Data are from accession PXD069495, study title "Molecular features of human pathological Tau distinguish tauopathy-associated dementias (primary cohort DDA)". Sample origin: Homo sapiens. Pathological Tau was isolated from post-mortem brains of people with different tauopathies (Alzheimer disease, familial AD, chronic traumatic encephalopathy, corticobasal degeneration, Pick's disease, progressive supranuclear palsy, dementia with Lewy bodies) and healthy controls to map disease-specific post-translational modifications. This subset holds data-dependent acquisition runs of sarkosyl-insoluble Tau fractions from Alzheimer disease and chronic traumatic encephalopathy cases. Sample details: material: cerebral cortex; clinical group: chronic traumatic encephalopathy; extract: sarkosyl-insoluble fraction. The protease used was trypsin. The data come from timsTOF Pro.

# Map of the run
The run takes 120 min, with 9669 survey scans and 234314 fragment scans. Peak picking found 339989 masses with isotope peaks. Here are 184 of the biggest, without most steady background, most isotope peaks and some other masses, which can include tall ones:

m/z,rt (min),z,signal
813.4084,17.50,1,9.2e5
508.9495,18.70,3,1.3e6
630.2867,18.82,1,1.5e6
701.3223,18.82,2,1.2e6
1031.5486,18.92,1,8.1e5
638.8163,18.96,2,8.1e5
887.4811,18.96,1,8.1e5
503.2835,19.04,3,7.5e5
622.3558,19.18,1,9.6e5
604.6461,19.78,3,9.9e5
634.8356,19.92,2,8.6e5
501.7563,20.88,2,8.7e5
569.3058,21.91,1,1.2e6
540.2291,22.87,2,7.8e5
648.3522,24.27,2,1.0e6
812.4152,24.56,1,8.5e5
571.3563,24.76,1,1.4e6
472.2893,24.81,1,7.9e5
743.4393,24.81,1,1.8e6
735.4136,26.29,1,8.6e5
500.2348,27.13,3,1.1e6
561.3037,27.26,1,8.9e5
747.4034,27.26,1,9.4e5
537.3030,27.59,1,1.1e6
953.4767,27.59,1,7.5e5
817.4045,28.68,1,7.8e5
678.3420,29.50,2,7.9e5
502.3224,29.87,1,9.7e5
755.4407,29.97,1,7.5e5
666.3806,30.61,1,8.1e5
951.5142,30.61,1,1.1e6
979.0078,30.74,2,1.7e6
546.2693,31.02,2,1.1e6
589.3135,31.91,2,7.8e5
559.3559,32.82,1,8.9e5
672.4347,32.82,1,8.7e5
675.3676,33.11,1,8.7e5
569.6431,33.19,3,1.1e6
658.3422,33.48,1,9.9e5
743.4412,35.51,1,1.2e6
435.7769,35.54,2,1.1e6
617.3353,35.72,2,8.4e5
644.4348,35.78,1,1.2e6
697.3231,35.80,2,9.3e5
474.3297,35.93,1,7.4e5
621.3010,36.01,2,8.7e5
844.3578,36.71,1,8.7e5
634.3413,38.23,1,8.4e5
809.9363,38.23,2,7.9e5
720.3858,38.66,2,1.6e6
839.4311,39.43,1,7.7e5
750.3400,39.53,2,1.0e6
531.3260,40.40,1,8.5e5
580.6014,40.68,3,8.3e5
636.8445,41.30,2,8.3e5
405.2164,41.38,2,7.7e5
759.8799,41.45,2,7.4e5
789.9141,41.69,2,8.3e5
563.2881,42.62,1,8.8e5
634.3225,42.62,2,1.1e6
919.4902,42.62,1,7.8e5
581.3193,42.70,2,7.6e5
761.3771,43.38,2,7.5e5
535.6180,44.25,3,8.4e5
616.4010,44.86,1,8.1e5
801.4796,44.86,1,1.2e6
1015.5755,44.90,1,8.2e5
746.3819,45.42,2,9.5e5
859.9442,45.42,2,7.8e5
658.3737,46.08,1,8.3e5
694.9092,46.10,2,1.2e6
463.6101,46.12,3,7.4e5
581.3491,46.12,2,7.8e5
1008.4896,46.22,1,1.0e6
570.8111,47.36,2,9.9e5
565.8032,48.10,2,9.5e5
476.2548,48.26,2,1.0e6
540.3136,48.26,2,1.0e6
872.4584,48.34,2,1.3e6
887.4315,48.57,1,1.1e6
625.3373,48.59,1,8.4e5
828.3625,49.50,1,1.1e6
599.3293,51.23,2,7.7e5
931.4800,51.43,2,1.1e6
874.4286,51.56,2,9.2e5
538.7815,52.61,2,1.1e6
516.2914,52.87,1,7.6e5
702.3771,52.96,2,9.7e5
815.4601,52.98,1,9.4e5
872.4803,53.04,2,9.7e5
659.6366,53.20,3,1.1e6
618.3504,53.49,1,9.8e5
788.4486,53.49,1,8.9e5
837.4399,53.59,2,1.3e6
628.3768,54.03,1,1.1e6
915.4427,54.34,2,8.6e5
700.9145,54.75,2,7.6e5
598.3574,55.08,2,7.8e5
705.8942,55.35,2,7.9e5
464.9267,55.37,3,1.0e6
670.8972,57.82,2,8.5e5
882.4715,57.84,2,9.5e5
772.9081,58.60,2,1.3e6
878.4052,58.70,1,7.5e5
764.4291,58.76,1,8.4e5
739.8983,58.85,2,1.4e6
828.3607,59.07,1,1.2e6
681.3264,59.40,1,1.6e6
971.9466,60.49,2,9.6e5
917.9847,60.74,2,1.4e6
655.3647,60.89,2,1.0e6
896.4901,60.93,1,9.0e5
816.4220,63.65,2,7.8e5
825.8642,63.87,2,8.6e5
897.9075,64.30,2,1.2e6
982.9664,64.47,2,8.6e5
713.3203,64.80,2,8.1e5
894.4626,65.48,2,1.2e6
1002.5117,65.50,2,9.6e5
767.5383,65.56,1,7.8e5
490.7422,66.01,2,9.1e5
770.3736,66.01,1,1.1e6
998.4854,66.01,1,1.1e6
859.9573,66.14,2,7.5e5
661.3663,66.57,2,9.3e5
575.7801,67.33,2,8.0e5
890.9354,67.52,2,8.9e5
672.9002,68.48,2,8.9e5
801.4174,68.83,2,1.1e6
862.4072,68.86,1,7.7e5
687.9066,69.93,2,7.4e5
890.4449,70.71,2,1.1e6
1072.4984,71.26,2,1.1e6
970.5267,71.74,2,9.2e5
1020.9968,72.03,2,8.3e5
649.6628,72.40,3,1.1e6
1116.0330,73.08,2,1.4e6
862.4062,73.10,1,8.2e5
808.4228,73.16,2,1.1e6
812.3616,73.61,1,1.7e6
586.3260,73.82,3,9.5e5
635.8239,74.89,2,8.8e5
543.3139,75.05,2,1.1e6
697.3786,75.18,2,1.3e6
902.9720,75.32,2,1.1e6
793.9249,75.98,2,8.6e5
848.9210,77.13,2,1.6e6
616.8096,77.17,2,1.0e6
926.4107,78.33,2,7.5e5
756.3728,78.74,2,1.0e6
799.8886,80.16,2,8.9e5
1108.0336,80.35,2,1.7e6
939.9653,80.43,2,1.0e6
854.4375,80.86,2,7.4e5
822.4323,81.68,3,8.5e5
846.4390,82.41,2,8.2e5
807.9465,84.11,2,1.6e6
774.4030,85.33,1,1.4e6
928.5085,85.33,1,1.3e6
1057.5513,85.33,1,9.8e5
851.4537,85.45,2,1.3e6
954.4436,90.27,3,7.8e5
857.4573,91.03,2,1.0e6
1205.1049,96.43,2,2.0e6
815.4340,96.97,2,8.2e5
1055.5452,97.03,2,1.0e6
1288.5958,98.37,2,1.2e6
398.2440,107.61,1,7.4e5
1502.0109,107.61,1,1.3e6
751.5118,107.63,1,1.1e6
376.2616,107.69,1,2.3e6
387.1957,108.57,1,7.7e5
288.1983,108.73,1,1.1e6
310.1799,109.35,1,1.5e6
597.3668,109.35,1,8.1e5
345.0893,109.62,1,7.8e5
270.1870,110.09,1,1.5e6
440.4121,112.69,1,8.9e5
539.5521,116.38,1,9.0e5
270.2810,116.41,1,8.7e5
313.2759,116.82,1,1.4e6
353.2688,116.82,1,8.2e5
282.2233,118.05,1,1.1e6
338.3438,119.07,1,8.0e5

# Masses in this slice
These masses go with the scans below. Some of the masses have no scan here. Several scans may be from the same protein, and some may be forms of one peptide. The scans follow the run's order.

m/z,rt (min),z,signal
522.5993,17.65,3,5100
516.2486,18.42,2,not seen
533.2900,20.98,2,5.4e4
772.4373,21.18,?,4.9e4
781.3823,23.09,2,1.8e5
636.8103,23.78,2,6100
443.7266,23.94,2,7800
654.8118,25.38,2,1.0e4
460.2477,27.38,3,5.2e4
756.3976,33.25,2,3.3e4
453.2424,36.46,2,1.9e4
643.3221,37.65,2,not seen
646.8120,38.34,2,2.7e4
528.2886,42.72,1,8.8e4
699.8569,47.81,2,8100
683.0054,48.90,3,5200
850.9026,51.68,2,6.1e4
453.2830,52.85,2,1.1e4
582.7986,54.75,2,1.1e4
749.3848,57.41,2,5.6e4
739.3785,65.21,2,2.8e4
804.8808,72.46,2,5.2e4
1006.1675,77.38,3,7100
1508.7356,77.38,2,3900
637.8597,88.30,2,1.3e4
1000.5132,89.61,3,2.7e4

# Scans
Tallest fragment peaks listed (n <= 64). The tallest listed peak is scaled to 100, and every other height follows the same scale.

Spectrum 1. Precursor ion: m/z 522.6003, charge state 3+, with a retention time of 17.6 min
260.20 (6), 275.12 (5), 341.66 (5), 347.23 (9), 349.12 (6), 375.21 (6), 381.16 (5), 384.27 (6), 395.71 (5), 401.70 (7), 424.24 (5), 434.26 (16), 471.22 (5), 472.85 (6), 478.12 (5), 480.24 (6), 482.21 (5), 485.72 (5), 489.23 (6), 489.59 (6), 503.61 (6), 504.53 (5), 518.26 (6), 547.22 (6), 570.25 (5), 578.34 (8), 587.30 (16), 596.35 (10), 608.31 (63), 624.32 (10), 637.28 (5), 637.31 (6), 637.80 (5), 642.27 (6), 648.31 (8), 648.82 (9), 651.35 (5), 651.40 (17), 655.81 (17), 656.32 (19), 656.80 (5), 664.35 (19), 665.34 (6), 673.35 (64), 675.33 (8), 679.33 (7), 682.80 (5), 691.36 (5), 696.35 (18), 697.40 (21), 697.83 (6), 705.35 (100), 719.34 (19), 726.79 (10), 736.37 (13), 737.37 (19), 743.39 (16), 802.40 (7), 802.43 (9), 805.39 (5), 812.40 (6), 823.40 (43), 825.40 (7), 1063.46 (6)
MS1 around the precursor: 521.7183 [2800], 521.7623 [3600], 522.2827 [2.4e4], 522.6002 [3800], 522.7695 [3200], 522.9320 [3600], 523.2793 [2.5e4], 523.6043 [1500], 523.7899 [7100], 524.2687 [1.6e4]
Proposed peptide: GVVRPSM[Oxidation]SQC[Propionamide]SSLK
Probability: 99%
Source protein: IQ motif and SEC7 domain-containing protein 1 (IQSEC1, Q6DN90)
Assigned peaks:
m/z 260.20: y2
m/z 347.23: y3
m/z 434.26: y4
m/z 608.31: y5
m/z 736.37: y6
m/z 823.40: y7
m/z 485.72: y8++
m/z 655.81: y11++
m/z 705.35: y12++
m/z 596.35: b6
m/z 743.39: b7
m/z 719.34: y6-NH3
m/z 805.39: y7-H2O
m/z 673.35: y12-CH4SO++
m/z 696.35: y12-H2O++
m/z 578.34: b6-H2O
m/z 812.40: b8-H2O
m/z 349.12: int(C[Propionamide]SS)
m/z 547.22: int(PSM[Oxidation]SQ)
m/z 656.32: y11++ isotope

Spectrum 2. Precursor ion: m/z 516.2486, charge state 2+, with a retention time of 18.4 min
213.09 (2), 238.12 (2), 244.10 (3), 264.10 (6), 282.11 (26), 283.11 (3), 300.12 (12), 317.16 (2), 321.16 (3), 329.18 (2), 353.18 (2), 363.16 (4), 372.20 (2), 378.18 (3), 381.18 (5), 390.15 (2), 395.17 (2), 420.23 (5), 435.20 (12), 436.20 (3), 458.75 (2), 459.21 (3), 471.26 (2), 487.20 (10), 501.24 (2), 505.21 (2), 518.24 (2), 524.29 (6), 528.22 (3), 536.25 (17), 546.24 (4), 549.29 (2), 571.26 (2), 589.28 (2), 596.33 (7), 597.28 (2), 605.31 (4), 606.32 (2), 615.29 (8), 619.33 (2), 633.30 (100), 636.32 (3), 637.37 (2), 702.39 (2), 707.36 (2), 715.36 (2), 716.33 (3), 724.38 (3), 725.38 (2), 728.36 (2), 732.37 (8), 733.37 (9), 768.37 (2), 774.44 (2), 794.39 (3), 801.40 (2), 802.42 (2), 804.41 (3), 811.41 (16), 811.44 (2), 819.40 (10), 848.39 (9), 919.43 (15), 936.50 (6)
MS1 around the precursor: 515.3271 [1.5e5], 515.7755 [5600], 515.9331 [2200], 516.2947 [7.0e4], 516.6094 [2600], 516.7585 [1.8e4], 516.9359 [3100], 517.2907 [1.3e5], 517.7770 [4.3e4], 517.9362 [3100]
Proposed peptide: DPSVPTGGC[Propionamide]K
Probability: 99%
Source protein: Aldehyde dehydrogenase family 16 member A1 (ALDH16A1, Q8IZ83)
Assigned peaks:
m/z 321.16: y2
m/z 378.18: y3
m/z 435.20: y4
m/z 536.25: y5
m/z 633.30: y6
m/z 317.16: y6++
m/z 732.37: y7
m/z 819.40: y8
m/z 213.09: b2
m/z 300.12: b3
m/z 518.24: y5-H2O
m/z 615.29: y6-H2O
m/z 801.40: y8-H2O
m/z 282.11: b3-H2O
m/z 381.18: b4-H2O
m/z 390.15: int(TGGC[Propionamide])
m/z 487.20: int(PTGGC[Propionamide])

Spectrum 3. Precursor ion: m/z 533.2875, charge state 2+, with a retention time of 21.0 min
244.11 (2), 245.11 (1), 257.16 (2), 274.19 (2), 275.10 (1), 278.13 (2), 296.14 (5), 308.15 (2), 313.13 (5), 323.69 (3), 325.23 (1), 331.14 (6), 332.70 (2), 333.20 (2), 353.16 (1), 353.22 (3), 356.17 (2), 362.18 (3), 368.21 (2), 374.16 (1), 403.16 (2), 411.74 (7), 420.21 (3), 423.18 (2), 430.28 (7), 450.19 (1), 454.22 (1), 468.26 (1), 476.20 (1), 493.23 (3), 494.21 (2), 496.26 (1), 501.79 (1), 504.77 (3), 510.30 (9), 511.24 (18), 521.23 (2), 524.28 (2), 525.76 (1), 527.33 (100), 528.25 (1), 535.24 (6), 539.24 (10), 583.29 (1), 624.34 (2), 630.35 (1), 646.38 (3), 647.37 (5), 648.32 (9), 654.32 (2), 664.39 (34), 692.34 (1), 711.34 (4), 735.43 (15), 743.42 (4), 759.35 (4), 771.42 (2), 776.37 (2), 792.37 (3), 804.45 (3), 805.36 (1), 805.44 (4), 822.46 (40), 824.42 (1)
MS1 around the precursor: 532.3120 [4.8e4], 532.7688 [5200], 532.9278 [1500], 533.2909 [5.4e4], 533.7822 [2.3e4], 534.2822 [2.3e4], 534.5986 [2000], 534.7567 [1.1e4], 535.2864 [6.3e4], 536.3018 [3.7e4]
Proposed peptide: GWSAHPGVVR
Probability: 99%
Source protein: Aldehyde dehydrogenase family 16 member A1 (ALDH16A1, Q8IZ83)
Assigned peaks:
m/z 274.19: y2
m/z 430.28: y4
m/z 527.33: y5
m/z 664.39: y6
m/z 332.70: y6++
m/z 735.43: y7
m/z 368.21: y7++
m/z 822.46: y8
m/z 411.74: y8++
m/z 504.77: y9++
m/z 244.11: b2
m/z 331.14: b3
m/z 539.24: b5
m/z 792.37: b8
m/z 257.16: y2-NH3
m/z 510.30: y5-NH3
m/z 647.37: y6-NH3
m/z 804.45: y8-H2O
m/z 805.44: y8-NH3
m/z 496.26: y9-NH3++
m/z 313.13: b3-H2O
m/z 521.23: b5-H2O
m/z 511.24: a5
m/z 524.28: precursor-H2O++
m/z 296.14: int(SAH)
m/z 353.22: int(PGVV)

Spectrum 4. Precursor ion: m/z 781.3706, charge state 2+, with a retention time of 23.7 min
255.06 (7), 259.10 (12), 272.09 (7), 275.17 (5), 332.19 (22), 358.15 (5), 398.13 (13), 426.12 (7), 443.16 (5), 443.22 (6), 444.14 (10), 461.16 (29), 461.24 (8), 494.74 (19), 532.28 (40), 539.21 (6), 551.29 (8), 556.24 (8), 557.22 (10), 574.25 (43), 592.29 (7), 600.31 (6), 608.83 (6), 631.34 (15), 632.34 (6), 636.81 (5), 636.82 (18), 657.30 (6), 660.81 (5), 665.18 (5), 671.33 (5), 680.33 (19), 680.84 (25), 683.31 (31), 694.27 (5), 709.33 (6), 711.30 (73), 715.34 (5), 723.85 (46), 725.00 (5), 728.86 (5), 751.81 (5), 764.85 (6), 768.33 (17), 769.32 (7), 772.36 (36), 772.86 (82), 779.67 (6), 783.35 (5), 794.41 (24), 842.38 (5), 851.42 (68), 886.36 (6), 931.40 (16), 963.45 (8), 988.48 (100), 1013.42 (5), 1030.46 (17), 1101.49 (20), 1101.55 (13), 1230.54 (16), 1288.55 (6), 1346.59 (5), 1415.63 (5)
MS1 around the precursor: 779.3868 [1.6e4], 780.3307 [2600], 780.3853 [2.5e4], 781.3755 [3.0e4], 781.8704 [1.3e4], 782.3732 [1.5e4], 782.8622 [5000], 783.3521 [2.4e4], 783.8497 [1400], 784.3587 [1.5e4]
Proposed peptide: DSSGNLHGYVAEGGAK
Probability: 99%
Source protein: Aldehyde dehydrogenase family 16 member A1 (ALDH16A1, Q8IZ83)
Assigned peaks:
m/z 275.17: y3
m/z 332.19: y4
m/z 461.24: y5
m/z 532.28: y6
m/z 631.34: y7
m/z 794.41: y8
m/z 851.42: y9
m/z 988.48: y10
m/z 494.74: y10++
m/z 1101.55: y11
m/z 551.29: y11++
m/z 636.82: y13++
m/z 680.33: y14++
m/z 723.85: y15++
m/z 461.16: b5
m/z 574.25: b6
m/z 711.30: b7
m/z 768.33: b8
m/z 931.40: b9
m/z 1030.46: b10
m/z 1101.49: b11
m/z 1230.54: b12
m/z 1415.63: b15
m/z 443.22: y5-H2O
m/z 671.33: y14-H2O++
m/z 715.34: y15-NH3++
m/z 272.09: b3-H2O
m/z 443.16: b5-H2O
m/z 444.14: b5-NH3
m/z 556.24: b6-H2O
m/z 557.22: b6-NH3
m/z 694.27: b7-NH3
m/z 1013.42: b10-NH3
m/z 683.31: a7
m/z 772.36: precursor-H2O++
m/z 772.86: precursor-NH3++
m/z 259.10: int(SGN)
m/z 680.84: y14++ isotope

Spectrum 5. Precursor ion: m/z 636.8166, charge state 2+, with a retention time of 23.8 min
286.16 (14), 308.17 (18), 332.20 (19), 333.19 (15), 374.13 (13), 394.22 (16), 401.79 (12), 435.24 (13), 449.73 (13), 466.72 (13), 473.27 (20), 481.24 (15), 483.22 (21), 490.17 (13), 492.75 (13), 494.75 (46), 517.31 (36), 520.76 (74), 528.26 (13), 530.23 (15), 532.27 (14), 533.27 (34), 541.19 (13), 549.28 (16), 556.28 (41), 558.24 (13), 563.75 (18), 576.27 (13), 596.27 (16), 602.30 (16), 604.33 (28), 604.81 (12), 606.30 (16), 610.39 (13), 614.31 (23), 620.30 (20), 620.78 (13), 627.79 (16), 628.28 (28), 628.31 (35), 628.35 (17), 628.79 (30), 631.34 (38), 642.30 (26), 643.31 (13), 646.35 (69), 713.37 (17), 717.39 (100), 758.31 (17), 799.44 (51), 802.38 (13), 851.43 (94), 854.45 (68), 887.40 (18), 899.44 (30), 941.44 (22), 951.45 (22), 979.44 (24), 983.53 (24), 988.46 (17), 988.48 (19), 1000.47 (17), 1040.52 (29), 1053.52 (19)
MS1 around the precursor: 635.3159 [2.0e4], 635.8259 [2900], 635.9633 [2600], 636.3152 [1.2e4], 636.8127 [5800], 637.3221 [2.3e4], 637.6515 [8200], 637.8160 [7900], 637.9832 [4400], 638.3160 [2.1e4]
Relative to scan 4, this peptide measures about 289.11 Da lighter. The peaks in common include scan 4's y4, y6, y7, y9, y10 and y10++. Shifted by that mass: that scan's b9 to 642.30 (b6 here), b12 to 941.44 (b9 here).
Proposed peptide: GNLHGYVAEGGAK
Probability: 99%
Source protein: Aldehyde dehydrogenase family 16 member A1 (ALDH16A1, Q8IZ83)
Assigned peaks:
m/z 332.20: y4
m/z 532.27: y6
m/z 631.34: y7
m/z 851.43: y9
m/z 988.48: y10
m/z 494.75: y10++
m/z 642.30: b6
m/z 941.44: b9
m/z 614.31: y7-NH3
m/z 628.31: precursor-NH3++

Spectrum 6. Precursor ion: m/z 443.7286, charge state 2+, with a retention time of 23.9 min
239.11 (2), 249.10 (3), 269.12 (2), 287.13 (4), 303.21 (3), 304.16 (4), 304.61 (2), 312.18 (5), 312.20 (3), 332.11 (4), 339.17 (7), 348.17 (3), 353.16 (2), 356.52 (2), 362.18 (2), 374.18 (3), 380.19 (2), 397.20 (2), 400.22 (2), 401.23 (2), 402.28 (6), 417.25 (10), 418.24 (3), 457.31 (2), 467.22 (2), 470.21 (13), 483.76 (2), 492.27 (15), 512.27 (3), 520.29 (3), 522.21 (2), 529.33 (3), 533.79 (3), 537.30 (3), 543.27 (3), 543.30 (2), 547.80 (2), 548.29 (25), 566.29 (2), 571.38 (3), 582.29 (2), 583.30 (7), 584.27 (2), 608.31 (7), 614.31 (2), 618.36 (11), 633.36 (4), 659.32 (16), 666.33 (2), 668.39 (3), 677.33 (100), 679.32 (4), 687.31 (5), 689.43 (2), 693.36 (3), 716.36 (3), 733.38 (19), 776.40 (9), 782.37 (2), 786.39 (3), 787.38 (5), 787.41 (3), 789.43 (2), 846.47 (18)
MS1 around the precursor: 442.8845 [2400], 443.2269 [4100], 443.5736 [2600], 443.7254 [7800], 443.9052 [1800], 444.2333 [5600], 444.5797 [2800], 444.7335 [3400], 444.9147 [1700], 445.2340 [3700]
Proposed peptide: no confident match

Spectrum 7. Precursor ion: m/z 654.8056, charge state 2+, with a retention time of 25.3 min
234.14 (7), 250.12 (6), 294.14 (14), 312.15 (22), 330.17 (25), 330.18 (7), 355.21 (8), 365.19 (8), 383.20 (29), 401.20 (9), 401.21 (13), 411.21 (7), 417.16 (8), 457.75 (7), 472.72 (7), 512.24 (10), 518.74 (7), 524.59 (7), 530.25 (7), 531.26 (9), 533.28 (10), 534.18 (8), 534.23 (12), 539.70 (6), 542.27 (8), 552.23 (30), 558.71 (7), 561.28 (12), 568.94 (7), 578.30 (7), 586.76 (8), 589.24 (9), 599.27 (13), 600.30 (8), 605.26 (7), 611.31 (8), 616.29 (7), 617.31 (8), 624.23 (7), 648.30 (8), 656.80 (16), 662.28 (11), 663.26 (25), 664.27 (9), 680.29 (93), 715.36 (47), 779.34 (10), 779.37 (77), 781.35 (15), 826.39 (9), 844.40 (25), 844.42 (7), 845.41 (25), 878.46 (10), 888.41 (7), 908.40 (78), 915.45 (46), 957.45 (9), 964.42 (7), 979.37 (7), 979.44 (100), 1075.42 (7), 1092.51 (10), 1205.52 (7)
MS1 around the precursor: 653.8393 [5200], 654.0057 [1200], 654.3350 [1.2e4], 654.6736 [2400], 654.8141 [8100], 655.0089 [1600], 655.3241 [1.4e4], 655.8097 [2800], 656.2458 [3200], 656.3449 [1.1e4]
Proposed peptide: ESIAEVQEM[Oxidation]EK
Probability: 99%
Source protein: IQ motif and SEC7 domain-containing protein 1 (IQSEC1, Q6DN90) (or a close relative)
Assigned peaks:
m/z 552.23: y4
m/z 680.29: y5
m/z 779.37: y6
m/z 908.40: y7
m/z 979.44: y8
m/z 1092.51: y9
m/z 330.17: b3
m/z 401.20: b4
m/z 530.25: b5
m/z 534.23: y4-H2O
m/z 616.29: y5-CH4SO
m/z 662.28: y5-H2O
m/z 663.26: y5-NH3
m/z 715.36: y6-CH4SO
m/z 915.45: y8-CH4SO
m/z 312.15: b3-H2O
m/z 383.20: b4-H2O
m/z 512.24: b5-H2O
m/z 611.31: b6-H2O

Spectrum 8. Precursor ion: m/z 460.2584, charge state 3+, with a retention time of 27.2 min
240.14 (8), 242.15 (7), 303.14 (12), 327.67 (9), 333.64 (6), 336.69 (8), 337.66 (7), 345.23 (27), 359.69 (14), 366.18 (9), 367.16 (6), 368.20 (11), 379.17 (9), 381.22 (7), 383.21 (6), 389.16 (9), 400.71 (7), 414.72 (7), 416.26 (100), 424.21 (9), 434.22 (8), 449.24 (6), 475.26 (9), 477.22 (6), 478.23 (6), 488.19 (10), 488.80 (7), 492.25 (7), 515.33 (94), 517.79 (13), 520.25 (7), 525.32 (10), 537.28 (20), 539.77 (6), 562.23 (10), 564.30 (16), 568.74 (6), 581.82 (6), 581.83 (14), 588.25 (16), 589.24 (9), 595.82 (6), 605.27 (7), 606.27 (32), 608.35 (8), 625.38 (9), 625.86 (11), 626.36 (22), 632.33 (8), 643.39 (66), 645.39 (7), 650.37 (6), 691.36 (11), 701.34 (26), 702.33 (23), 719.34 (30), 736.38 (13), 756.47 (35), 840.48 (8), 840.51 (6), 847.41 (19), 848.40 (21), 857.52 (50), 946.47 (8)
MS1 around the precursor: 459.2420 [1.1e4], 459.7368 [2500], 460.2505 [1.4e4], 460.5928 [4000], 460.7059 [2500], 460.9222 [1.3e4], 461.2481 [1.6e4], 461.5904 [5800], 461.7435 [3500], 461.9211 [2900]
Proposed peptide: QAQGHTLQVAGLR
Probability: 99%
Source protein: Aldehyde dehydrogenase family 16 member A1 (ALDH16A1, Q8IZ83)
Assigned peaks:
m/z 345.23: y3
m/z 416.26: y4
m/z 515.33: y5
m/z 643.39: y6
m/z 756.47: y7
m/z 857.52: y8
m/z 625.86: y12++
m/z 736.38: b7
m/z 626.36: y6-NH3
m/z 840.48: y8-NH3
m/z 517.79: y10-NH3++
m/z 581.82: y11-NH3++
m/z 605.27: b6-H2O
m/z 606.27: b6-NH3
m/z 303.14: b6-H2O++
m/z 719.34: b7-NH3
m/z 359.69: b7-H2O++
m/z 847.41: b8-NH3
m/z 424.21: b8-NH3++
m/z 946.47: b9-NH3
m/z 537.28: b11-H2O++
m/z 242.15: int(LQ)

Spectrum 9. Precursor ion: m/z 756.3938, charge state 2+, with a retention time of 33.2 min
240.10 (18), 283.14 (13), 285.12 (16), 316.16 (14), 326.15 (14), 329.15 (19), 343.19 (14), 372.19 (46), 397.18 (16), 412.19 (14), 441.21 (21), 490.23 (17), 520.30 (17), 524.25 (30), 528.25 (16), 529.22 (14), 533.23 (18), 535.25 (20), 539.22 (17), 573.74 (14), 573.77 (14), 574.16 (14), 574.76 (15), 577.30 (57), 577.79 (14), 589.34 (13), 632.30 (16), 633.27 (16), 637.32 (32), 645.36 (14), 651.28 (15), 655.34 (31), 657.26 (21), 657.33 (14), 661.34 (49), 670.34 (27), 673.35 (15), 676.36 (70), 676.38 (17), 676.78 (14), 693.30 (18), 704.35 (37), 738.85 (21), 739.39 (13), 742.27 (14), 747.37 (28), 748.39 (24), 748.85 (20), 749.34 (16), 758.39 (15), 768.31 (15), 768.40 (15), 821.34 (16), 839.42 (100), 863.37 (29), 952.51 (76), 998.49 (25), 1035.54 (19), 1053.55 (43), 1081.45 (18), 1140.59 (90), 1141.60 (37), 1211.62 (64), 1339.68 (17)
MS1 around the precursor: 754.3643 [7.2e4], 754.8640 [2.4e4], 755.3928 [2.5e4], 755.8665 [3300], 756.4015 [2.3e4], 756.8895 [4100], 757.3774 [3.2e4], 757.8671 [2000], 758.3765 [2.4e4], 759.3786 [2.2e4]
Proposed peptide: ATQASTLYSNNITK
Probability: 99%
Source protein: NAD(P) transhydrogenase, mitochondrial (NNT, Q13423)
Assigned peaks:
m/z 589.34: y5
m/z 676.36: y6
m/z 839.42: y7
m/z 952.51: y8
m/z 1053.55: y9
m/z 1140.59: y10
m/z 1211.62: y11
m/z 1339.68: y12
m/z 670.34: y12++
m/z 372.19: b4
m/z 673.35: b7
m/z 1035.54: y9-H2O
m/z 661.34: y12-H2O++
m/z 283.14: b3-H2O
m/z 441.21: b5-H2O
m/z 655.34: b7-H2O
m/z 747.37: precursor-H2O++

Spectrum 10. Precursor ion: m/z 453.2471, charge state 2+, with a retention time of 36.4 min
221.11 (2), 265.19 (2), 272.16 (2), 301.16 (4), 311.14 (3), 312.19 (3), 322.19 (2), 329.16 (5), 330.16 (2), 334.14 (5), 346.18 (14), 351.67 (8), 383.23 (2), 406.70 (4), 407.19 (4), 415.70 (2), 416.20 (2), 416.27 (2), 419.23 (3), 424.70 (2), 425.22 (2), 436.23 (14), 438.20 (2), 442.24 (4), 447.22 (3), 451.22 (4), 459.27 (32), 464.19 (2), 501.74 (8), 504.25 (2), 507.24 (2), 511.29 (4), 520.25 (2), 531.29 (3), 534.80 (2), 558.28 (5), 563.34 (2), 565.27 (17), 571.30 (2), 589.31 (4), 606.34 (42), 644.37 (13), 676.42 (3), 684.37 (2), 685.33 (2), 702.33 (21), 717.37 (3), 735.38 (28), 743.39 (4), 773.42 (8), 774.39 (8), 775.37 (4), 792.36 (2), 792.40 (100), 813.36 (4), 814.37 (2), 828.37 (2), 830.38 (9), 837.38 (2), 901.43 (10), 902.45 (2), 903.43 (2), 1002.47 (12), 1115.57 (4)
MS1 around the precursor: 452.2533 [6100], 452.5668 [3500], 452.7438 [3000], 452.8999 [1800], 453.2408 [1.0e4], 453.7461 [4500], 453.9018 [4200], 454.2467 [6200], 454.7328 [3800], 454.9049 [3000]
Proposed peptide: IGEFLGNR
Probability: 99%
Source protein: IQ motif and SEC7 domain-containing protein 1 (IQSEC1, Q6DN90) (or a close relative)
Assigned peaks:
m/z 346.18: y3
m/z 459.27: y4
m/z 606.34: y5
m/z 735.38: y6
m/z 792.40: y7
m/z 447.22: b4
m/z 329.16: y3-NH3
m/z 442.24: y4-NH3
m/z 589.31: y5-NH3
m/z 717.37: y6-H2O
m/z 774.39: y7-H2O
m/z 775.37: y7-NH3
m/z 419.23: a4
m/z 334.14: int(GEF)

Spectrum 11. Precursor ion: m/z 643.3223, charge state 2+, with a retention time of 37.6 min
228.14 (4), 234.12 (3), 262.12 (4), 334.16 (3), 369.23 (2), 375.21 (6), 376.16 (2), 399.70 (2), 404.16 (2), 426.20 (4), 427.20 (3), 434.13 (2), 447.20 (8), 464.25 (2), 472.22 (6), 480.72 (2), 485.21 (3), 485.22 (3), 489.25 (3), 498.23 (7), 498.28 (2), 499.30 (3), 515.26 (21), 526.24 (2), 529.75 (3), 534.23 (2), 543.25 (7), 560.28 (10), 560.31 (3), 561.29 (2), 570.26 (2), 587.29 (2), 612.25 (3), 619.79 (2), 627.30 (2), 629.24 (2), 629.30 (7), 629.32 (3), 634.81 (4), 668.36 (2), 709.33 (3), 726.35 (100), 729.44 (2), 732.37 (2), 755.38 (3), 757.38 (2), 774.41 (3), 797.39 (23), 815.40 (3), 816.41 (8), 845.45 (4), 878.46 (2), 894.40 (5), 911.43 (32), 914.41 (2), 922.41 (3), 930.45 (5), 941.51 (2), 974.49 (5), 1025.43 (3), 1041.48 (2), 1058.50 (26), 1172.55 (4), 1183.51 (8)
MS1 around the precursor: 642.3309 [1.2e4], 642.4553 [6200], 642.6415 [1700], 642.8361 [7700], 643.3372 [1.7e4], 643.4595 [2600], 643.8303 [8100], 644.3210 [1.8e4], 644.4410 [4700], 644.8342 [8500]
Proposed peptide: INFNAPNPQDR
Probability: 99%
Source protein: IQ motif and SEC7 domain-containing protein 1 (IQSEC1, Q6DN90)
Assigned peaks:
m/z 515.26: y4
m/z 629.30: y5
m/z 726.35: y6
m/z 797.39: y7
m/z 911.43: y8
m/z 1058.50: y9
m/z 529.75: y9++
m/z 1172.55: y10
m/z 228.14: b2
m/z 375.21: b3
m/z 489.25: b4
m/z 560.28: b5
m/z 498.23: y4-NH3
m/z 709.33: y6-NH3
m/z 894.40: y8-NH3
m/z 1041.48: y9-NH3
m/z 472.22: b4-NH3
m/z 543.25: b5-NH3
m/z 634.81: precursor-NH3++
m/z 234.12: int(NF-CO)
m/z 262.12: int(NF)
m/z 376.16: int(NFN)
m/z 447.20: int(NFNA)

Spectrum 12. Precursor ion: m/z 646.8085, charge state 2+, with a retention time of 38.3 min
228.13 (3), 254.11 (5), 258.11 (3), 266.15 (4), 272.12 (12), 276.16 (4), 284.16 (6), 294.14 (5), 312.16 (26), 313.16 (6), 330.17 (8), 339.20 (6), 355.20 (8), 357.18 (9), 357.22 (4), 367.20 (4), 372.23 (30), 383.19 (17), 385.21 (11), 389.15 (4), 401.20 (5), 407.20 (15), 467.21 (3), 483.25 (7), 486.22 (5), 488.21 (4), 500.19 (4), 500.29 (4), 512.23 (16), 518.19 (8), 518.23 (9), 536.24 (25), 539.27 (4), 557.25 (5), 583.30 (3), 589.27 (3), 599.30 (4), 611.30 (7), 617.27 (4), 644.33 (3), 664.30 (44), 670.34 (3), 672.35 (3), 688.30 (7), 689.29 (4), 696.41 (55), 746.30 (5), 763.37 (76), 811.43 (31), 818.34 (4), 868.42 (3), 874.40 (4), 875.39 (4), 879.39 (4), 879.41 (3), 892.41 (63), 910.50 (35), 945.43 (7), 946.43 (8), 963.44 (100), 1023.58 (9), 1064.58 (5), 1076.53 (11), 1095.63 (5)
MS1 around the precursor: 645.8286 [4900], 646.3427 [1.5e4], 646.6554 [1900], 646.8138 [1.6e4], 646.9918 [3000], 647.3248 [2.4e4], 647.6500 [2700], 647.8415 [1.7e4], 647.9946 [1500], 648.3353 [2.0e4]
Relative to scan 7, the neutral mass is about 15.99 Da lighter. The peaks in common include scan 7's b3 and b4. Shifted by that mass: scan 7's y4 to 536.24, y5 to 664.30, y6 to 763.37, y7 to 892.41, y8 to 963.44.
Proposed peptide: ESIAEVQEMEK
Probability: 99%
Source protein: IQ motif and SEC7 domain-containing protein 1 (IQSEC1, Q6DN90) (or a close relative)
Assigned peaks:
m/z 276.16: y2
m/z 407.20: y3
m/z 536.24: y4
m/z 664.30: y5
m/z 763.37: y6
m/z 892.41: y7
m/z 963.44: y8
m/z 1076.53: y9
m/z 330.17: b3
m/z 401.20: b4
m/z 518.23: y4-H2O
m/z 874.40: y7-H2O
m/z 875.39: y7-NH3
m/z 945.43: y8-H2O
m/z 946.43: y8-NH3
m/z 312.16: b3-H2O
m/z 383.19: b4-H2O
m/z 512.23: b5-H2O
m/z 611.30: b6-H2O
m/z 868.42: b8-H2O
m/z 228.13: int(VQ)
m/z 258.11: int(QE)
m/z 357.18: int(EVQ)
m/z 389.15: int(QEM)
m/z 486.22: int(EVQE)
m/z 488.21: int(VQEM)
m/z 518.19: int(QEME)

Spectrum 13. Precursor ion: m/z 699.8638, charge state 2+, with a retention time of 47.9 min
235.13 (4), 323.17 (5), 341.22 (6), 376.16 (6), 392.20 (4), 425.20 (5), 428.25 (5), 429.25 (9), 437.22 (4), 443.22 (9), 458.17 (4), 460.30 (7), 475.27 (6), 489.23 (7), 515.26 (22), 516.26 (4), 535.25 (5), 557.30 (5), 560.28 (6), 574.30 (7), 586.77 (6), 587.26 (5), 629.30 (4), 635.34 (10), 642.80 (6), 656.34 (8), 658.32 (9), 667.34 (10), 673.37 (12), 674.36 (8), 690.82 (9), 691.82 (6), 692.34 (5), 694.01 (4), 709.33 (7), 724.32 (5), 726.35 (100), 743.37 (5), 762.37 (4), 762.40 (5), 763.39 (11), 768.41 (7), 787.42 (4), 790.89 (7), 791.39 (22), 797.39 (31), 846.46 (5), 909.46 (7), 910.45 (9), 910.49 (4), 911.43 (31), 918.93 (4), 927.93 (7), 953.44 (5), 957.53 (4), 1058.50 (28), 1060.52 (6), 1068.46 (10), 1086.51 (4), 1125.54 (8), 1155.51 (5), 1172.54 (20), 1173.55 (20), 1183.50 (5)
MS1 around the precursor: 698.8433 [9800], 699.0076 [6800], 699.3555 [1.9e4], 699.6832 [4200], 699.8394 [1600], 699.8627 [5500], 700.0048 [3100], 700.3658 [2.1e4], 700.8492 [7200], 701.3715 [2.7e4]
Against scan 11, the neutral mass is about 113.08 Da heavier. Recurring here: scan 11's y4, y5, y6, y7, y8, y9 and y10. Moved by the same mass: that scan's b2 to 341.22 (b3 here), b5 to 673.37 (b6 here).
Proposed peptide: LINFNAPNPQDR
Probability: 99%
Source protein: IQ motif and SEC7 domain-containing protein 1 (IQSEC1, Q6DN90)
Assigned peaks:
m/z 515.26: y4
m/z 629.30: y5
m/z 726.35: y6
m/z 797.39: y7
m/z 911.43: y8
m/z 1058.50: y9
m/z 1172.54: y10
m/z 586.77: y10++
m/z 341.22: b3
m/z 673.37: b6
m/z 709.33: y6-NH3
m/z 1155.51: y10-NH3
m/z 656.34: b6-NH3
m/z 376.16: int(NFN)
m/z 437.22: int(PNPQ)
m/z 1173.55: y10 isotope

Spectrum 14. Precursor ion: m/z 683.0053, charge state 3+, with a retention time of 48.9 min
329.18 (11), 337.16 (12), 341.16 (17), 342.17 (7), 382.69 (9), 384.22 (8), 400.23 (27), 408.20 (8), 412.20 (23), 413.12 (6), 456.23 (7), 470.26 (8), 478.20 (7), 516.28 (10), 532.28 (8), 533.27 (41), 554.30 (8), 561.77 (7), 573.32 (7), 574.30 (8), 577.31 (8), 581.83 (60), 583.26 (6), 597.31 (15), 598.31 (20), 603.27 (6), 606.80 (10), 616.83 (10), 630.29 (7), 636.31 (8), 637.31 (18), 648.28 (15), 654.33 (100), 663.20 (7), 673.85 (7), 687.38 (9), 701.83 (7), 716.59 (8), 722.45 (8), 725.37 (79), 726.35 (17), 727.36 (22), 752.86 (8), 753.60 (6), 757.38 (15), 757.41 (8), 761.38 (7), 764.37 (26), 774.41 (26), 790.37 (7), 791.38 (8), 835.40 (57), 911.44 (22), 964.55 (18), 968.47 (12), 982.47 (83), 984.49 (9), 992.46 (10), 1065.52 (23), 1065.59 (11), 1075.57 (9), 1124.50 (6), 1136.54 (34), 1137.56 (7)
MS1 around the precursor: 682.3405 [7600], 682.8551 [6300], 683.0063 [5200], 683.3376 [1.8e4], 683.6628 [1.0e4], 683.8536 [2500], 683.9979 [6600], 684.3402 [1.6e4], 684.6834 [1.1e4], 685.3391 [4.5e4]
Proposed peptide: GAVEAAHQAFPGWAGQS[Dehydrated]PGAR
Probability: 85%
Also possible: none of these - 15%
Source protein: Aldehyde dehydrogenase family 16 member A1 (ALDH16A1, Q8IZ83)
Assigned peaks:
m/z 400.23: y4
m/z 597.31: y6
m/z 654.33: y7
m/z 725.37: y8
m/z 911.44: y9
m/z 456.23: y9++
m/z 968.47: y10
m/z 1065.52: y11
m/z 533.27: y11++
m/z 606.80: y12++
m/z 636.31: b7
m/z 764.37: b8
m/z 382.69: b8++
m/z 835.40: b9
m/z 982.47: b10
m/z 1136.54: b12
m/z 637.31: y7-NH3
m/z 337.16: int(AHQ)
m/z 341.16: int(PGW)
m/z 408.20: int(AAHQ)
m/z 412.20: int(PGWA)

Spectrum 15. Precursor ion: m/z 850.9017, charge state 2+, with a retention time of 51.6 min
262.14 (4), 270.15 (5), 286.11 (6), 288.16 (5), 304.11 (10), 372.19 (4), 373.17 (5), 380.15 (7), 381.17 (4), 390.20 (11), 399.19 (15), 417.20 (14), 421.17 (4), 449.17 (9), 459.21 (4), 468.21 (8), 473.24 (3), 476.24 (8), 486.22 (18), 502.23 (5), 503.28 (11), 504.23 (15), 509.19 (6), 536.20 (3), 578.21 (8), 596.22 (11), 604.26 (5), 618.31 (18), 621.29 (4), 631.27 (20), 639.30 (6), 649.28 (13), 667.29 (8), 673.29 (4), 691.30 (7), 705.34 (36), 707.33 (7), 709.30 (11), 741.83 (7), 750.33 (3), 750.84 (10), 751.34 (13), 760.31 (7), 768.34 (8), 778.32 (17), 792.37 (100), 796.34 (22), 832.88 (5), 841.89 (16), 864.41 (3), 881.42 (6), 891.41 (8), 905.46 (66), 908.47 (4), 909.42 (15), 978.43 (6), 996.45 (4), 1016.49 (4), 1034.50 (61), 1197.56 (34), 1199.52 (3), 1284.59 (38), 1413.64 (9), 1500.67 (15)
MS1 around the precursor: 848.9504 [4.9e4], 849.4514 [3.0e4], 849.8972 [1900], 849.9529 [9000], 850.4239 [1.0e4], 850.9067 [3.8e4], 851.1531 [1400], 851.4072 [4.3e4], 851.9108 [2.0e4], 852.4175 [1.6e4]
Proposed peptide: SLSESYELSSDLQDK
Probability: 99%
Source protein: IQ motif and SEC7 domain-containing protein 1 (IQSEC1, Q6DN90)
Assigned peaks:
m/z 262.14: y2
m/z 390.20: y3
m/z 503.28: y4
m/z 618.31: y5
m/z 705.34: y6
m/z 792.37: y7
m/z 905.46: y8
m/z 1034.50: y9
m/z 1197.56: y10
m/z 1284.59: y11
m/z 1413.64: y12
m/z 707.33: y12++
m/z 1500.67: y13
m/z 750.84: y13++
m/z 288.16: b3
m/z 417.20: b4
m/z 504.23: b5
m/z 667.29: b6
m/z 796.34: b7
m/z 909.42: b8
m/z 996.45: b9
m/z 372.19: y3-H2O
m/z 373.17: y3-NH3
m/z 1016.49: y9-H2O
m/z 741.83: y13-H2O++
m/z 270.15: b3-H2O
m/z 399.19: b4-H2O
m/z 486.22: b5-H2O
m/z 649.28: b6-H2O
m/z 778.32: b7-H2O
m/z 891.41: b8-H2O
m/z 978.43: b9-H2O
m/z 476.24: a5
m/z 639.30: a6
m/z 768.34: a7
m/z 881.42: a8
m/z 841.89: precursor-H2O++
m/z 286.11: int(SES-H2O)
m/z 304.11: int(SES)
m/z 380.15: int(ESY)
m/z 509.19: int(ESYE)
m/z 751.34: y13++ isotope

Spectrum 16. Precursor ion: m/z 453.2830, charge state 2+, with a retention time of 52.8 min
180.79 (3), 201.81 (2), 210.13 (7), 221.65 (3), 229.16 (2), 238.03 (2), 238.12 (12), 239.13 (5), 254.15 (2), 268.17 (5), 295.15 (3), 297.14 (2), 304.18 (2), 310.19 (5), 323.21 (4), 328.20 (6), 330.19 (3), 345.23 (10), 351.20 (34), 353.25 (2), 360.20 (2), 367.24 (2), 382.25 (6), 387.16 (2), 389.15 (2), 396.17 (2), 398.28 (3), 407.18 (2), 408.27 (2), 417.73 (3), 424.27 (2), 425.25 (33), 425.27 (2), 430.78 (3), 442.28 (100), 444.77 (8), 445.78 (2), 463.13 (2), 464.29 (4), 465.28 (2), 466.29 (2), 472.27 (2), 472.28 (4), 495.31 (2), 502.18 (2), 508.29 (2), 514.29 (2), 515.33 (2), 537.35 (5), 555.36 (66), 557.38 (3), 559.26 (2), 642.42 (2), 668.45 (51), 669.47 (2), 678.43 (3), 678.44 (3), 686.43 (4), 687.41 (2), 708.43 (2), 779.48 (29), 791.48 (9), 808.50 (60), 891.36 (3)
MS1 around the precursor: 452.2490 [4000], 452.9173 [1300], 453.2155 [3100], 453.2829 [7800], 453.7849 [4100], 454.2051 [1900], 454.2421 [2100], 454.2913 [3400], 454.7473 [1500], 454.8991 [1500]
Proposed peptide: S[Dehydrated]APLLLPGR
Probability: 15%
Also possible: S[Dehydrated]APLLPLGR - 5%; none of these - 80%
These differ by one swap of neighbours.
Source protein: NAD(P) transhydrogenase, mitochondrial (NNT, Q13423), if the peptide is right
Assigned peaks for the leading candidate:
m/z 442.28: y4
m/z 555.36: y5
m/z 668.45: y6
m/z 238.12: b3
m/z 351.20: b4
m/z 464.29: b5
m/z 424.27: y4-H2O
m/z 425.25: y4-NH3
m/z 210.13: a3
m/z 323.21: a4
m/z 444.77: precursor-NH3++
m/z 268.17: int(LPG)

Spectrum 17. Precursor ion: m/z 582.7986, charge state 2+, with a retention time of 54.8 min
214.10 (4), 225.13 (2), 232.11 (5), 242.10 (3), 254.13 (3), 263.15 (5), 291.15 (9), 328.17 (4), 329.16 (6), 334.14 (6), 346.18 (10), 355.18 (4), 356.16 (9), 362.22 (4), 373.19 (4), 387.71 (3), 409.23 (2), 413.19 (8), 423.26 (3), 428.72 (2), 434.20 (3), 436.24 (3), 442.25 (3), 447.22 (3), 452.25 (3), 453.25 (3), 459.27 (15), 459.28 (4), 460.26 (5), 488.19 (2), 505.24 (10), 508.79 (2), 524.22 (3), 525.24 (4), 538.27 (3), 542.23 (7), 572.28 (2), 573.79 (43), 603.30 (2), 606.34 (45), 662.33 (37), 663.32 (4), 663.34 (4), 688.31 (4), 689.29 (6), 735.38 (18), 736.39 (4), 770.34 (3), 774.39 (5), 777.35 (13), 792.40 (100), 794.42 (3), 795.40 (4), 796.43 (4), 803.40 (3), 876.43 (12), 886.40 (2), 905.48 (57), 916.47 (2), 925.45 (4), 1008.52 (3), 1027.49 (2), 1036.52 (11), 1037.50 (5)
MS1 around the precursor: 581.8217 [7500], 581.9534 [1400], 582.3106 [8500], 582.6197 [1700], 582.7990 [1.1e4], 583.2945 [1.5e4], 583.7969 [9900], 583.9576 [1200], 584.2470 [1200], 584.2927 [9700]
Against scan 10, the neutral mass is about 259.10 Da heavier. Shared peaks include scan 10's y3, y4, y5, y6 and y7.
Proposed peptide: QMIGEFLGNR
Probability: 99%
Source protein: IQ motif and SEC7 domain-containing protein 1 (IQSEC1, Q6DN90) (or a close relative)
Assigned peaks:
m/z 346.18: y3
m/z 459.27: y4
m/z 606.34: y5
m/z 735.38: y6
m/z 792.40: y7
m/z 905.48: y8
m/z 453.25: y8++
m/z 1036.52: y9
m/z 373.19: b3
m/z 876.43: b8
m/z 329.16: y3-NH3
m/z 442.25: y4-NH3
m/z 774.39: y7-H2O
m/z 242.10: b2-H2O
m/z 355.18: b3-H2O
m/z 356.16: b3-NH3
m/z 413.19: b4-NH3
m/z 542.23: b5-NH3
m/z 688.31: b6-H2O
m/z 689.29: b6-NH3
m/z 232.11: a2
m/z 573.79: precursor-H2O++
m/z 334.14: int(GEF)
m/z 447.22: int(IGEF)

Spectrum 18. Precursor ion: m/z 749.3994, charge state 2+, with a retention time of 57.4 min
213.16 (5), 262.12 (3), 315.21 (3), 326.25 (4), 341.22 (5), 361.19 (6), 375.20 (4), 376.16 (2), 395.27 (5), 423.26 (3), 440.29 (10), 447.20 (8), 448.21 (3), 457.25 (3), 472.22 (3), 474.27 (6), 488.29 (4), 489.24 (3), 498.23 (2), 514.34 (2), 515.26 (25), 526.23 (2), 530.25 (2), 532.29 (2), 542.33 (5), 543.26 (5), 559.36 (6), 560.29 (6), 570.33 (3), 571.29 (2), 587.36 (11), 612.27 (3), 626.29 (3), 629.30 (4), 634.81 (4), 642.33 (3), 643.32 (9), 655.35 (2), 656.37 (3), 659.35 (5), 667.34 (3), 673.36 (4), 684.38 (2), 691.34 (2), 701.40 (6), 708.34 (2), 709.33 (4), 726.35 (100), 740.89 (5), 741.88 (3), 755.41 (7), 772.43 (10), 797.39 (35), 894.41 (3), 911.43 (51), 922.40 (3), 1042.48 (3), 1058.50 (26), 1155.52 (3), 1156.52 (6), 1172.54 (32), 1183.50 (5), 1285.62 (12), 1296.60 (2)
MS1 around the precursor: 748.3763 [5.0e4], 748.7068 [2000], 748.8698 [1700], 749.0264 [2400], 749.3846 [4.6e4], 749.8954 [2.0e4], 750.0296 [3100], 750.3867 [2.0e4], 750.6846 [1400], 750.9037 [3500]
Against scan 13, the neutral mass is about 99.07 Da heavier. Shared peaks include scan 13's y4, y5, y6, y7, y8, y9 and y10. Shifted by that mass: scan 13's b3 to 440.29 (b4 here), b6 to 772.43 (b7 here).
Proposed peptide: VLINFNAPNPQDR
Probability: 99%
Source protein: IQ motif and SEC7 domain-containing protein 1 (IQSEC1, Q6DN90)
Assigned peaks:
m/z 515.26: y4
m/z 629.30: y5
m/z 726.35: y6
m/z 797.39: y7
m/z 911.43: y8
m/z 1058.50: y9
m/z 1172.54: y10
m/z 1285.62: y11
m/z 643.32: y11++
m/z 213.16: b2
m/z 326.25: b3
m/z 440.29: b4
m/z 587.36: b5
m/z 701.40: b6
m/z 772.43: b7
m/z 498.23: y4-NH3
m/z 612.27: y5-NH3
m/z 708.34: y6-H2O
m/z 709.33: y6-NH3
m/z 894.41: y8-NH3
m/z 1155.52: y10-NH3
m/z 634.81: y11-NH3++
m/z 691.34: y12-NH3++
m/z 423.26: b4-NH3
m/z 570.33: b5-NH3
m/z 684.38: b6-NH3
m/z 755.41: b7-NH3
m/z 559.36: a5
m/z 740.89: precursor-NH3++
m/z 262.12: int(NF)
m/z 341.22: int(LIN)
m/z 375.20: int(INF)
m/z 376.16: int(NFN)
m/z 447.20: int(NFNA)
m/z 488.29: int(LINF)

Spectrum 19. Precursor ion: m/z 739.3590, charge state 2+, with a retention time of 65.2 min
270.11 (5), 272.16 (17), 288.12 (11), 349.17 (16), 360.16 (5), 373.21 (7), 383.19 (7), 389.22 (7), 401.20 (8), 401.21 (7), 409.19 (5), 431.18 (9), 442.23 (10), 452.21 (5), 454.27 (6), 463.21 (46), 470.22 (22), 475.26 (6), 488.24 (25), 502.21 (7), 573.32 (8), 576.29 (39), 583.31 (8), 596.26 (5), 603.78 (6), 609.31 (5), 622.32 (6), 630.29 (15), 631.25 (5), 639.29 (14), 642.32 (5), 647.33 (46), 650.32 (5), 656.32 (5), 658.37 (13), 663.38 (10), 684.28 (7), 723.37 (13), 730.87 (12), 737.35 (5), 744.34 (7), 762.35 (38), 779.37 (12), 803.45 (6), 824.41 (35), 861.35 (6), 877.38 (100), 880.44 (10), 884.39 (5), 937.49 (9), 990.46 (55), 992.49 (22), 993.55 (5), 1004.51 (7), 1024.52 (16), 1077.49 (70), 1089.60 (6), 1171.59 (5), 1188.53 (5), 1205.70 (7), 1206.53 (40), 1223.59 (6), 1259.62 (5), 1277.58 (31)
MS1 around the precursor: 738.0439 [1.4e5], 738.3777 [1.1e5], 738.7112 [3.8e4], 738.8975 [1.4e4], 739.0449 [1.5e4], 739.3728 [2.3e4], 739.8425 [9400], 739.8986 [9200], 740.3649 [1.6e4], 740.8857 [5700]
Proposed peptide: SLAESIDDALNC[Propionamide]R
Probability: 99%
Source protein: IQ motif and SEC7 domain-containing protein 1 (IQSEC1, Q6DN90)
Assigned peaks:
m/z 349.17: y2
m/z 463.21: y3
m/z 576.29: y4
m/z 647.33: y5
m/z 762.35: y6
m/z 877.38: y7
m/z 990.46: y8
m/z 1077.49: y9
m/z 1206.53: y10
m/z 603.78: y10++
m/z 1277.58: y11
m/z 639.29: y11++
m/z 272.16: b3
m/z 401.20: b4
m/z 488.24: b5
m/z 630.29: y5-NH3
m/z 744.34: y6-H2O
m/z 1188.53: y10-H2O
m/z 383.19: b4-H2O
m/z 470.22: b5-H2O
m/z 583.31: b6-H2O
m/z 884.39: b9-H2O
m/z 373.21: a4
m/z 270.11: int(AES-H2O)
m/z 288.12: int(AES)
m/z 431.18: int(SIDD)

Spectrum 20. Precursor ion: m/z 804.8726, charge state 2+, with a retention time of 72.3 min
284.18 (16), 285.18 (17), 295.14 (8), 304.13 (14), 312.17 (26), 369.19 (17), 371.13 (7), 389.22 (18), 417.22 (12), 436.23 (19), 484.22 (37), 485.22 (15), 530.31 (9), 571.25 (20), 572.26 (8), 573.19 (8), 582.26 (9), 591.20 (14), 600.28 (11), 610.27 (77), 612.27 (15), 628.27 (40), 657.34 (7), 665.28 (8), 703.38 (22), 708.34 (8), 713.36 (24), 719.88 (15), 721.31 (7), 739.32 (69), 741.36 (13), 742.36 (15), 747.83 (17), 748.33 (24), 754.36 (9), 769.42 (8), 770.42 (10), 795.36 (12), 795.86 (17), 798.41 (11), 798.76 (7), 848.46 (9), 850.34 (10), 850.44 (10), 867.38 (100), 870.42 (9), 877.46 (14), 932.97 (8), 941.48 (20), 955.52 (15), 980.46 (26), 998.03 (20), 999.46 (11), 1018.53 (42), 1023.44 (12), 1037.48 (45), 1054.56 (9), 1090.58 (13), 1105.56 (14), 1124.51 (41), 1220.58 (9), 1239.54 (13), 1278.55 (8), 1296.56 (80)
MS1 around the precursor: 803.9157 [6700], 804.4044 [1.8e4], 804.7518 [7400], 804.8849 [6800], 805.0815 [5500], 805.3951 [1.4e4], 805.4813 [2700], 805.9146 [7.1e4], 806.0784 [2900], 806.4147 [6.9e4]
Proposed peptide: N[Deamidated]SWDSPAFSNDVIR
Probability: 85%
Also possible: none of these - 15%
Source protein: IQ motif and SEC7 domain-containing protein 1 (IQSEC1, Q6DN90)
Assigned peaks:
m/z 703.38: y6
m/z 850.44: y7
m/z 1018.53: y9
m/z 1105.56: y10
m/z 1220.58: y11
m/z 591.20: b5
m/z 417.22: y7-NH3++
m/z 371.13: b3-H2O
m/z 573.19: b5-H2O
m/z 795.86: precursor-H2O++

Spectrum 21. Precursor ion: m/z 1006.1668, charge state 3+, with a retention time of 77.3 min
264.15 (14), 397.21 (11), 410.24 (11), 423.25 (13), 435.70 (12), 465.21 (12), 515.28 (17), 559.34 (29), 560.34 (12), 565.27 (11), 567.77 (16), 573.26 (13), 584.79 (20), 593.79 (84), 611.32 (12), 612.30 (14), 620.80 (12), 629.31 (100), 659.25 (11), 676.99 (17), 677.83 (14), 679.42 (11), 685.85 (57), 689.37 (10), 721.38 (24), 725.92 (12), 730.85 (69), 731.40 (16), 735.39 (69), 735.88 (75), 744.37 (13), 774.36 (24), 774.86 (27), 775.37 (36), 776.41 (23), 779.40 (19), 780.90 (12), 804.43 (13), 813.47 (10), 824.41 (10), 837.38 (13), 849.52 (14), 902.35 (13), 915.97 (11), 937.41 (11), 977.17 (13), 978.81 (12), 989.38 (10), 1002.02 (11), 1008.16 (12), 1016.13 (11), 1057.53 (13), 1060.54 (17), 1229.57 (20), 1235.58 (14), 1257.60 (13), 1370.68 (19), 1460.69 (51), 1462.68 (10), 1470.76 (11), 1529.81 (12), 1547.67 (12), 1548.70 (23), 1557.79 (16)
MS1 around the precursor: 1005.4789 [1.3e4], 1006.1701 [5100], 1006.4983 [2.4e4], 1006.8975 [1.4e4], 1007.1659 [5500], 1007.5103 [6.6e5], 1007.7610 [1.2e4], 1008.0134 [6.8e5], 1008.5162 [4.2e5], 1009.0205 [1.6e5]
Proposed peptide: QVSVTNDGSQLGALVSPEC[Propionamide]GDLSEPTTLK
Probability: 90%
Source protein: IQ motif and SEC7 domain-containing protein 1 (IQSEC1, Q6DN90)
Assigned peaks:
m/z 559.34: y5
m/z 1060.54: y10
m/z 1460.69: y13
m/z 730.85: y13++
m/z 774.36: y14++
m/z 915.97: y17++
m/z 515.28: b5
m/z 1257.60: b13
m/z 1370.68: b14
m/z 397.21: b4-NH3
m/z 611.32: b6-H2O
m/z 612.30: b6-NH3
m/z 774.86: y14++ isotope

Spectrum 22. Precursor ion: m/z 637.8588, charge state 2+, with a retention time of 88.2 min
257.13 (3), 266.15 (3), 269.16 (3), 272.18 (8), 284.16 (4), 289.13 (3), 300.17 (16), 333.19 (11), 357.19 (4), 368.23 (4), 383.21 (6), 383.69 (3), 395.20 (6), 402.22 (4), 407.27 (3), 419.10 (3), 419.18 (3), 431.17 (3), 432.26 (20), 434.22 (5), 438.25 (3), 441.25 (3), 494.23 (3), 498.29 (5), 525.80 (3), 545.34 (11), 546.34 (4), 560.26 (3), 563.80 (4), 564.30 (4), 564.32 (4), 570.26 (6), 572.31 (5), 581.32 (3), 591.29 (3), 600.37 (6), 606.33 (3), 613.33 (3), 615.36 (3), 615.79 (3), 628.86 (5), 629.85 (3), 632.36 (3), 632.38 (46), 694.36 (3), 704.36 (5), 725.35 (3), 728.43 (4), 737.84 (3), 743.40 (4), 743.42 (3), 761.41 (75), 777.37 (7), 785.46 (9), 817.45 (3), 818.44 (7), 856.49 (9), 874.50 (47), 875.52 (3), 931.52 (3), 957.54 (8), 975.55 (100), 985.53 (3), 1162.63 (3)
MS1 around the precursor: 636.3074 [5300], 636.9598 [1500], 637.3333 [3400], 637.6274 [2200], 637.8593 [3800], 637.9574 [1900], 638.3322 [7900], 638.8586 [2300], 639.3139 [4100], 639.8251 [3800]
Proposed peptide: LWTLESLVTGR
Probability: 99%
Source protein: Aldehyde dehydrogenase family 16 member A1 (ALDH16A1, Q8IZ83)
Assigned peaks:
m/z 333.19: y3
m/z 432.26: y4
m/z 545.34: y5
m/z 632.38: y6
m/z 761.41: y7
m/z 874.50: y8
m/z 975.55: y9
m/z 581.32: y10++
m/z 300.17: b2
m/z 615.36: y6-NH3
m/z 743.40: y7-H2O
m/z 856.49: y8-H2O
m/z 957.54: y9-H2O
m/z 572.31: y10-H2O++
m/z 383.21: b3-H2O
m/z 272.18: a2
m/z 628.86: precursor-H2O++

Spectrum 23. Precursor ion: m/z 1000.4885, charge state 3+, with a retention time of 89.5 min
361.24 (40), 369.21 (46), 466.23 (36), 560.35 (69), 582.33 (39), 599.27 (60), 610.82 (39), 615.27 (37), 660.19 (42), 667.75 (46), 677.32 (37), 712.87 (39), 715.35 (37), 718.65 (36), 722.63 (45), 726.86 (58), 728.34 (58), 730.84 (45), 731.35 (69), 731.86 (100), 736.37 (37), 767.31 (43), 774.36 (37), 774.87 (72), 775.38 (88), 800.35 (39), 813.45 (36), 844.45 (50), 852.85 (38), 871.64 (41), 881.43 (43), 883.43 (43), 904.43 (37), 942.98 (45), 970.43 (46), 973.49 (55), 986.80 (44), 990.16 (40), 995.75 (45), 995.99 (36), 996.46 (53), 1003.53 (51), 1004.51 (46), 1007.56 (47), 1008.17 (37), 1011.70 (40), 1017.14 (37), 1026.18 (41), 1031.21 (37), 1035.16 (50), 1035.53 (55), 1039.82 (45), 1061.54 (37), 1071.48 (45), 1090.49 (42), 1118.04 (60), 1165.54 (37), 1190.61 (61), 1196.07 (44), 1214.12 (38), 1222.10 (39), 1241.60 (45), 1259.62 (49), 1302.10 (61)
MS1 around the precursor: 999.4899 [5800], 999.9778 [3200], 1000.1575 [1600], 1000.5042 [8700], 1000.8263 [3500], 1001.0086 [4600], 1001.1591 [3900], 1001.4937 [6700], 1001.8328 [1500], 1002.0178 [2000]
Proposed peptide: [Gln->pyro-Glu]-QVSVTNDGSQLGALVSPEC[Propionamide]GDLSEPTTLK
Probability: 60%
Also possible: none of these - 40%
Source protein: IQ motif and SEC7 domain-containing protein 1 (IQSEC1, Q6DN90), if the peptide is right
Assigned peaks:
m/z 361.24: y3
m/z 1003.53: y9
m/z 730.84: y13++
m/z 774.36: y14++
m/z 767.31: b8-NH3

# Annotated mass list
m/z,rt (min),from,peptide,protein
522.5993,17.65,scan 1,GVVRPSM[Oxidation]SQC[Propionamide]SSLK,IQSEC1
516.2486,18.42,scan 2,DPSVPTGGC[Propionamide]K,ALDH16A1
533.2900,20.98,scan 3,GWSAHPGVVR,ALDH16A1
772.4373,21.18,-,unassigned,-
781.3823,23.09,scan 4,DSSGNLHGYVAEGGAK,ALDH16A1
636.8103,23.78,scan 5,GNLHGYVAEGGAK,ALDH16A1
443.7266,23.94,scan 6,unassigned,-
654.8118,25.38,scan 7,ESIAEVQEM[Oxidation]EK,IQSEC1 (or a close relative)
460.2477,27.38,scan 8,QAQGHTLQVAGLR,ALDH16A1
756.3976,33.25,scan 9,ATQASTLYSNNITK,NNT
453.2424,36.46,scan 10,IGEFLGNR,IQSEC1 (or a close relative)
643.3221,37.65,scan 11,INFNAPNPQDR,IQSEC1
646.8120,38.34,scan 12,ESIAEVQEMEK,IQSEC1 (or a close relative)
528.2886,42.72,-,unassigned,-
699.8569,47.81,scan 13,LINFNAPNPQDR,IQSEC1
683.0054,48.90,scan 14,GAVEAAHQAFPGWAGQS[Dehydrated]PGAR,ALDH16A1
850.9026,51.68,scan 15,SLSESYELSSDLQDK,IQSEC1
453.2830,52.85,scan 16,S[Dehydrated]APLLLPGR (only a guess),"NNT, if the peptide is right"
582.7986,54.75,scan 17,QMIGEFLGNR,IQSEC1 (or a close relative)
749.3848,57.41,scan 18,VLINFNAPNPQDR,IQSEC1
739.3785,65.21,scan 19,SLAESIDDALNC[Propionamide]R,IQSEC1
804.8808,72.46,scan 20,N[Deamidated]SWDSPAFSNDVIR,IQSEC1
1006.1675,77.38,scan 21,QVSVTNDGSQLGALVSPEC[Propionamide]GDLSEPTTLK,IQSEC1
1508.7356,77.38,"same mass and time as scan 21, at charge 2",QVSVTNDGSQLGALVSPEC[Propionamide]GDLSEPTTLK,IQSEC1
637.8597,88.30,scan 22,LWTLESLVTGR,ALDH16A1
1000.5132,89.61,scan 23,[Gln->pyro-Glu]-QVSVTNDGSQLGALVSPEC[Propionamide]GDLSEPTTLK (uncertain),"IQSEC1, if the peptide is right"

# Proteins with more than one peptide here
- Scans 1, 7, 10, 11, 12, 13, 15, 17, 18, 19, 20 and 21: 11 peptides of IQ motif and SEC7 domain-containing protein 1 (IQSEC1, Q6DN90). These scans cover residues 105-119, 196-224, 249-261, 511-524, 572-581, 838-850, 859-869 and 881-894 of its 963 residues. 3 of the peptides could also come from a close relative. Scan 23 may belong here too.
- Scans 2, 3, 4, 5, 8, 14 and 22: 7 peptides of Aldehyde dehydrogenase family 16 member A1 (ALDH16A1, Q8IZ83). These scans cover residues 92-101, 119-129, 459-468, 549-564, 568-588 and 639-651 of its 802 residues.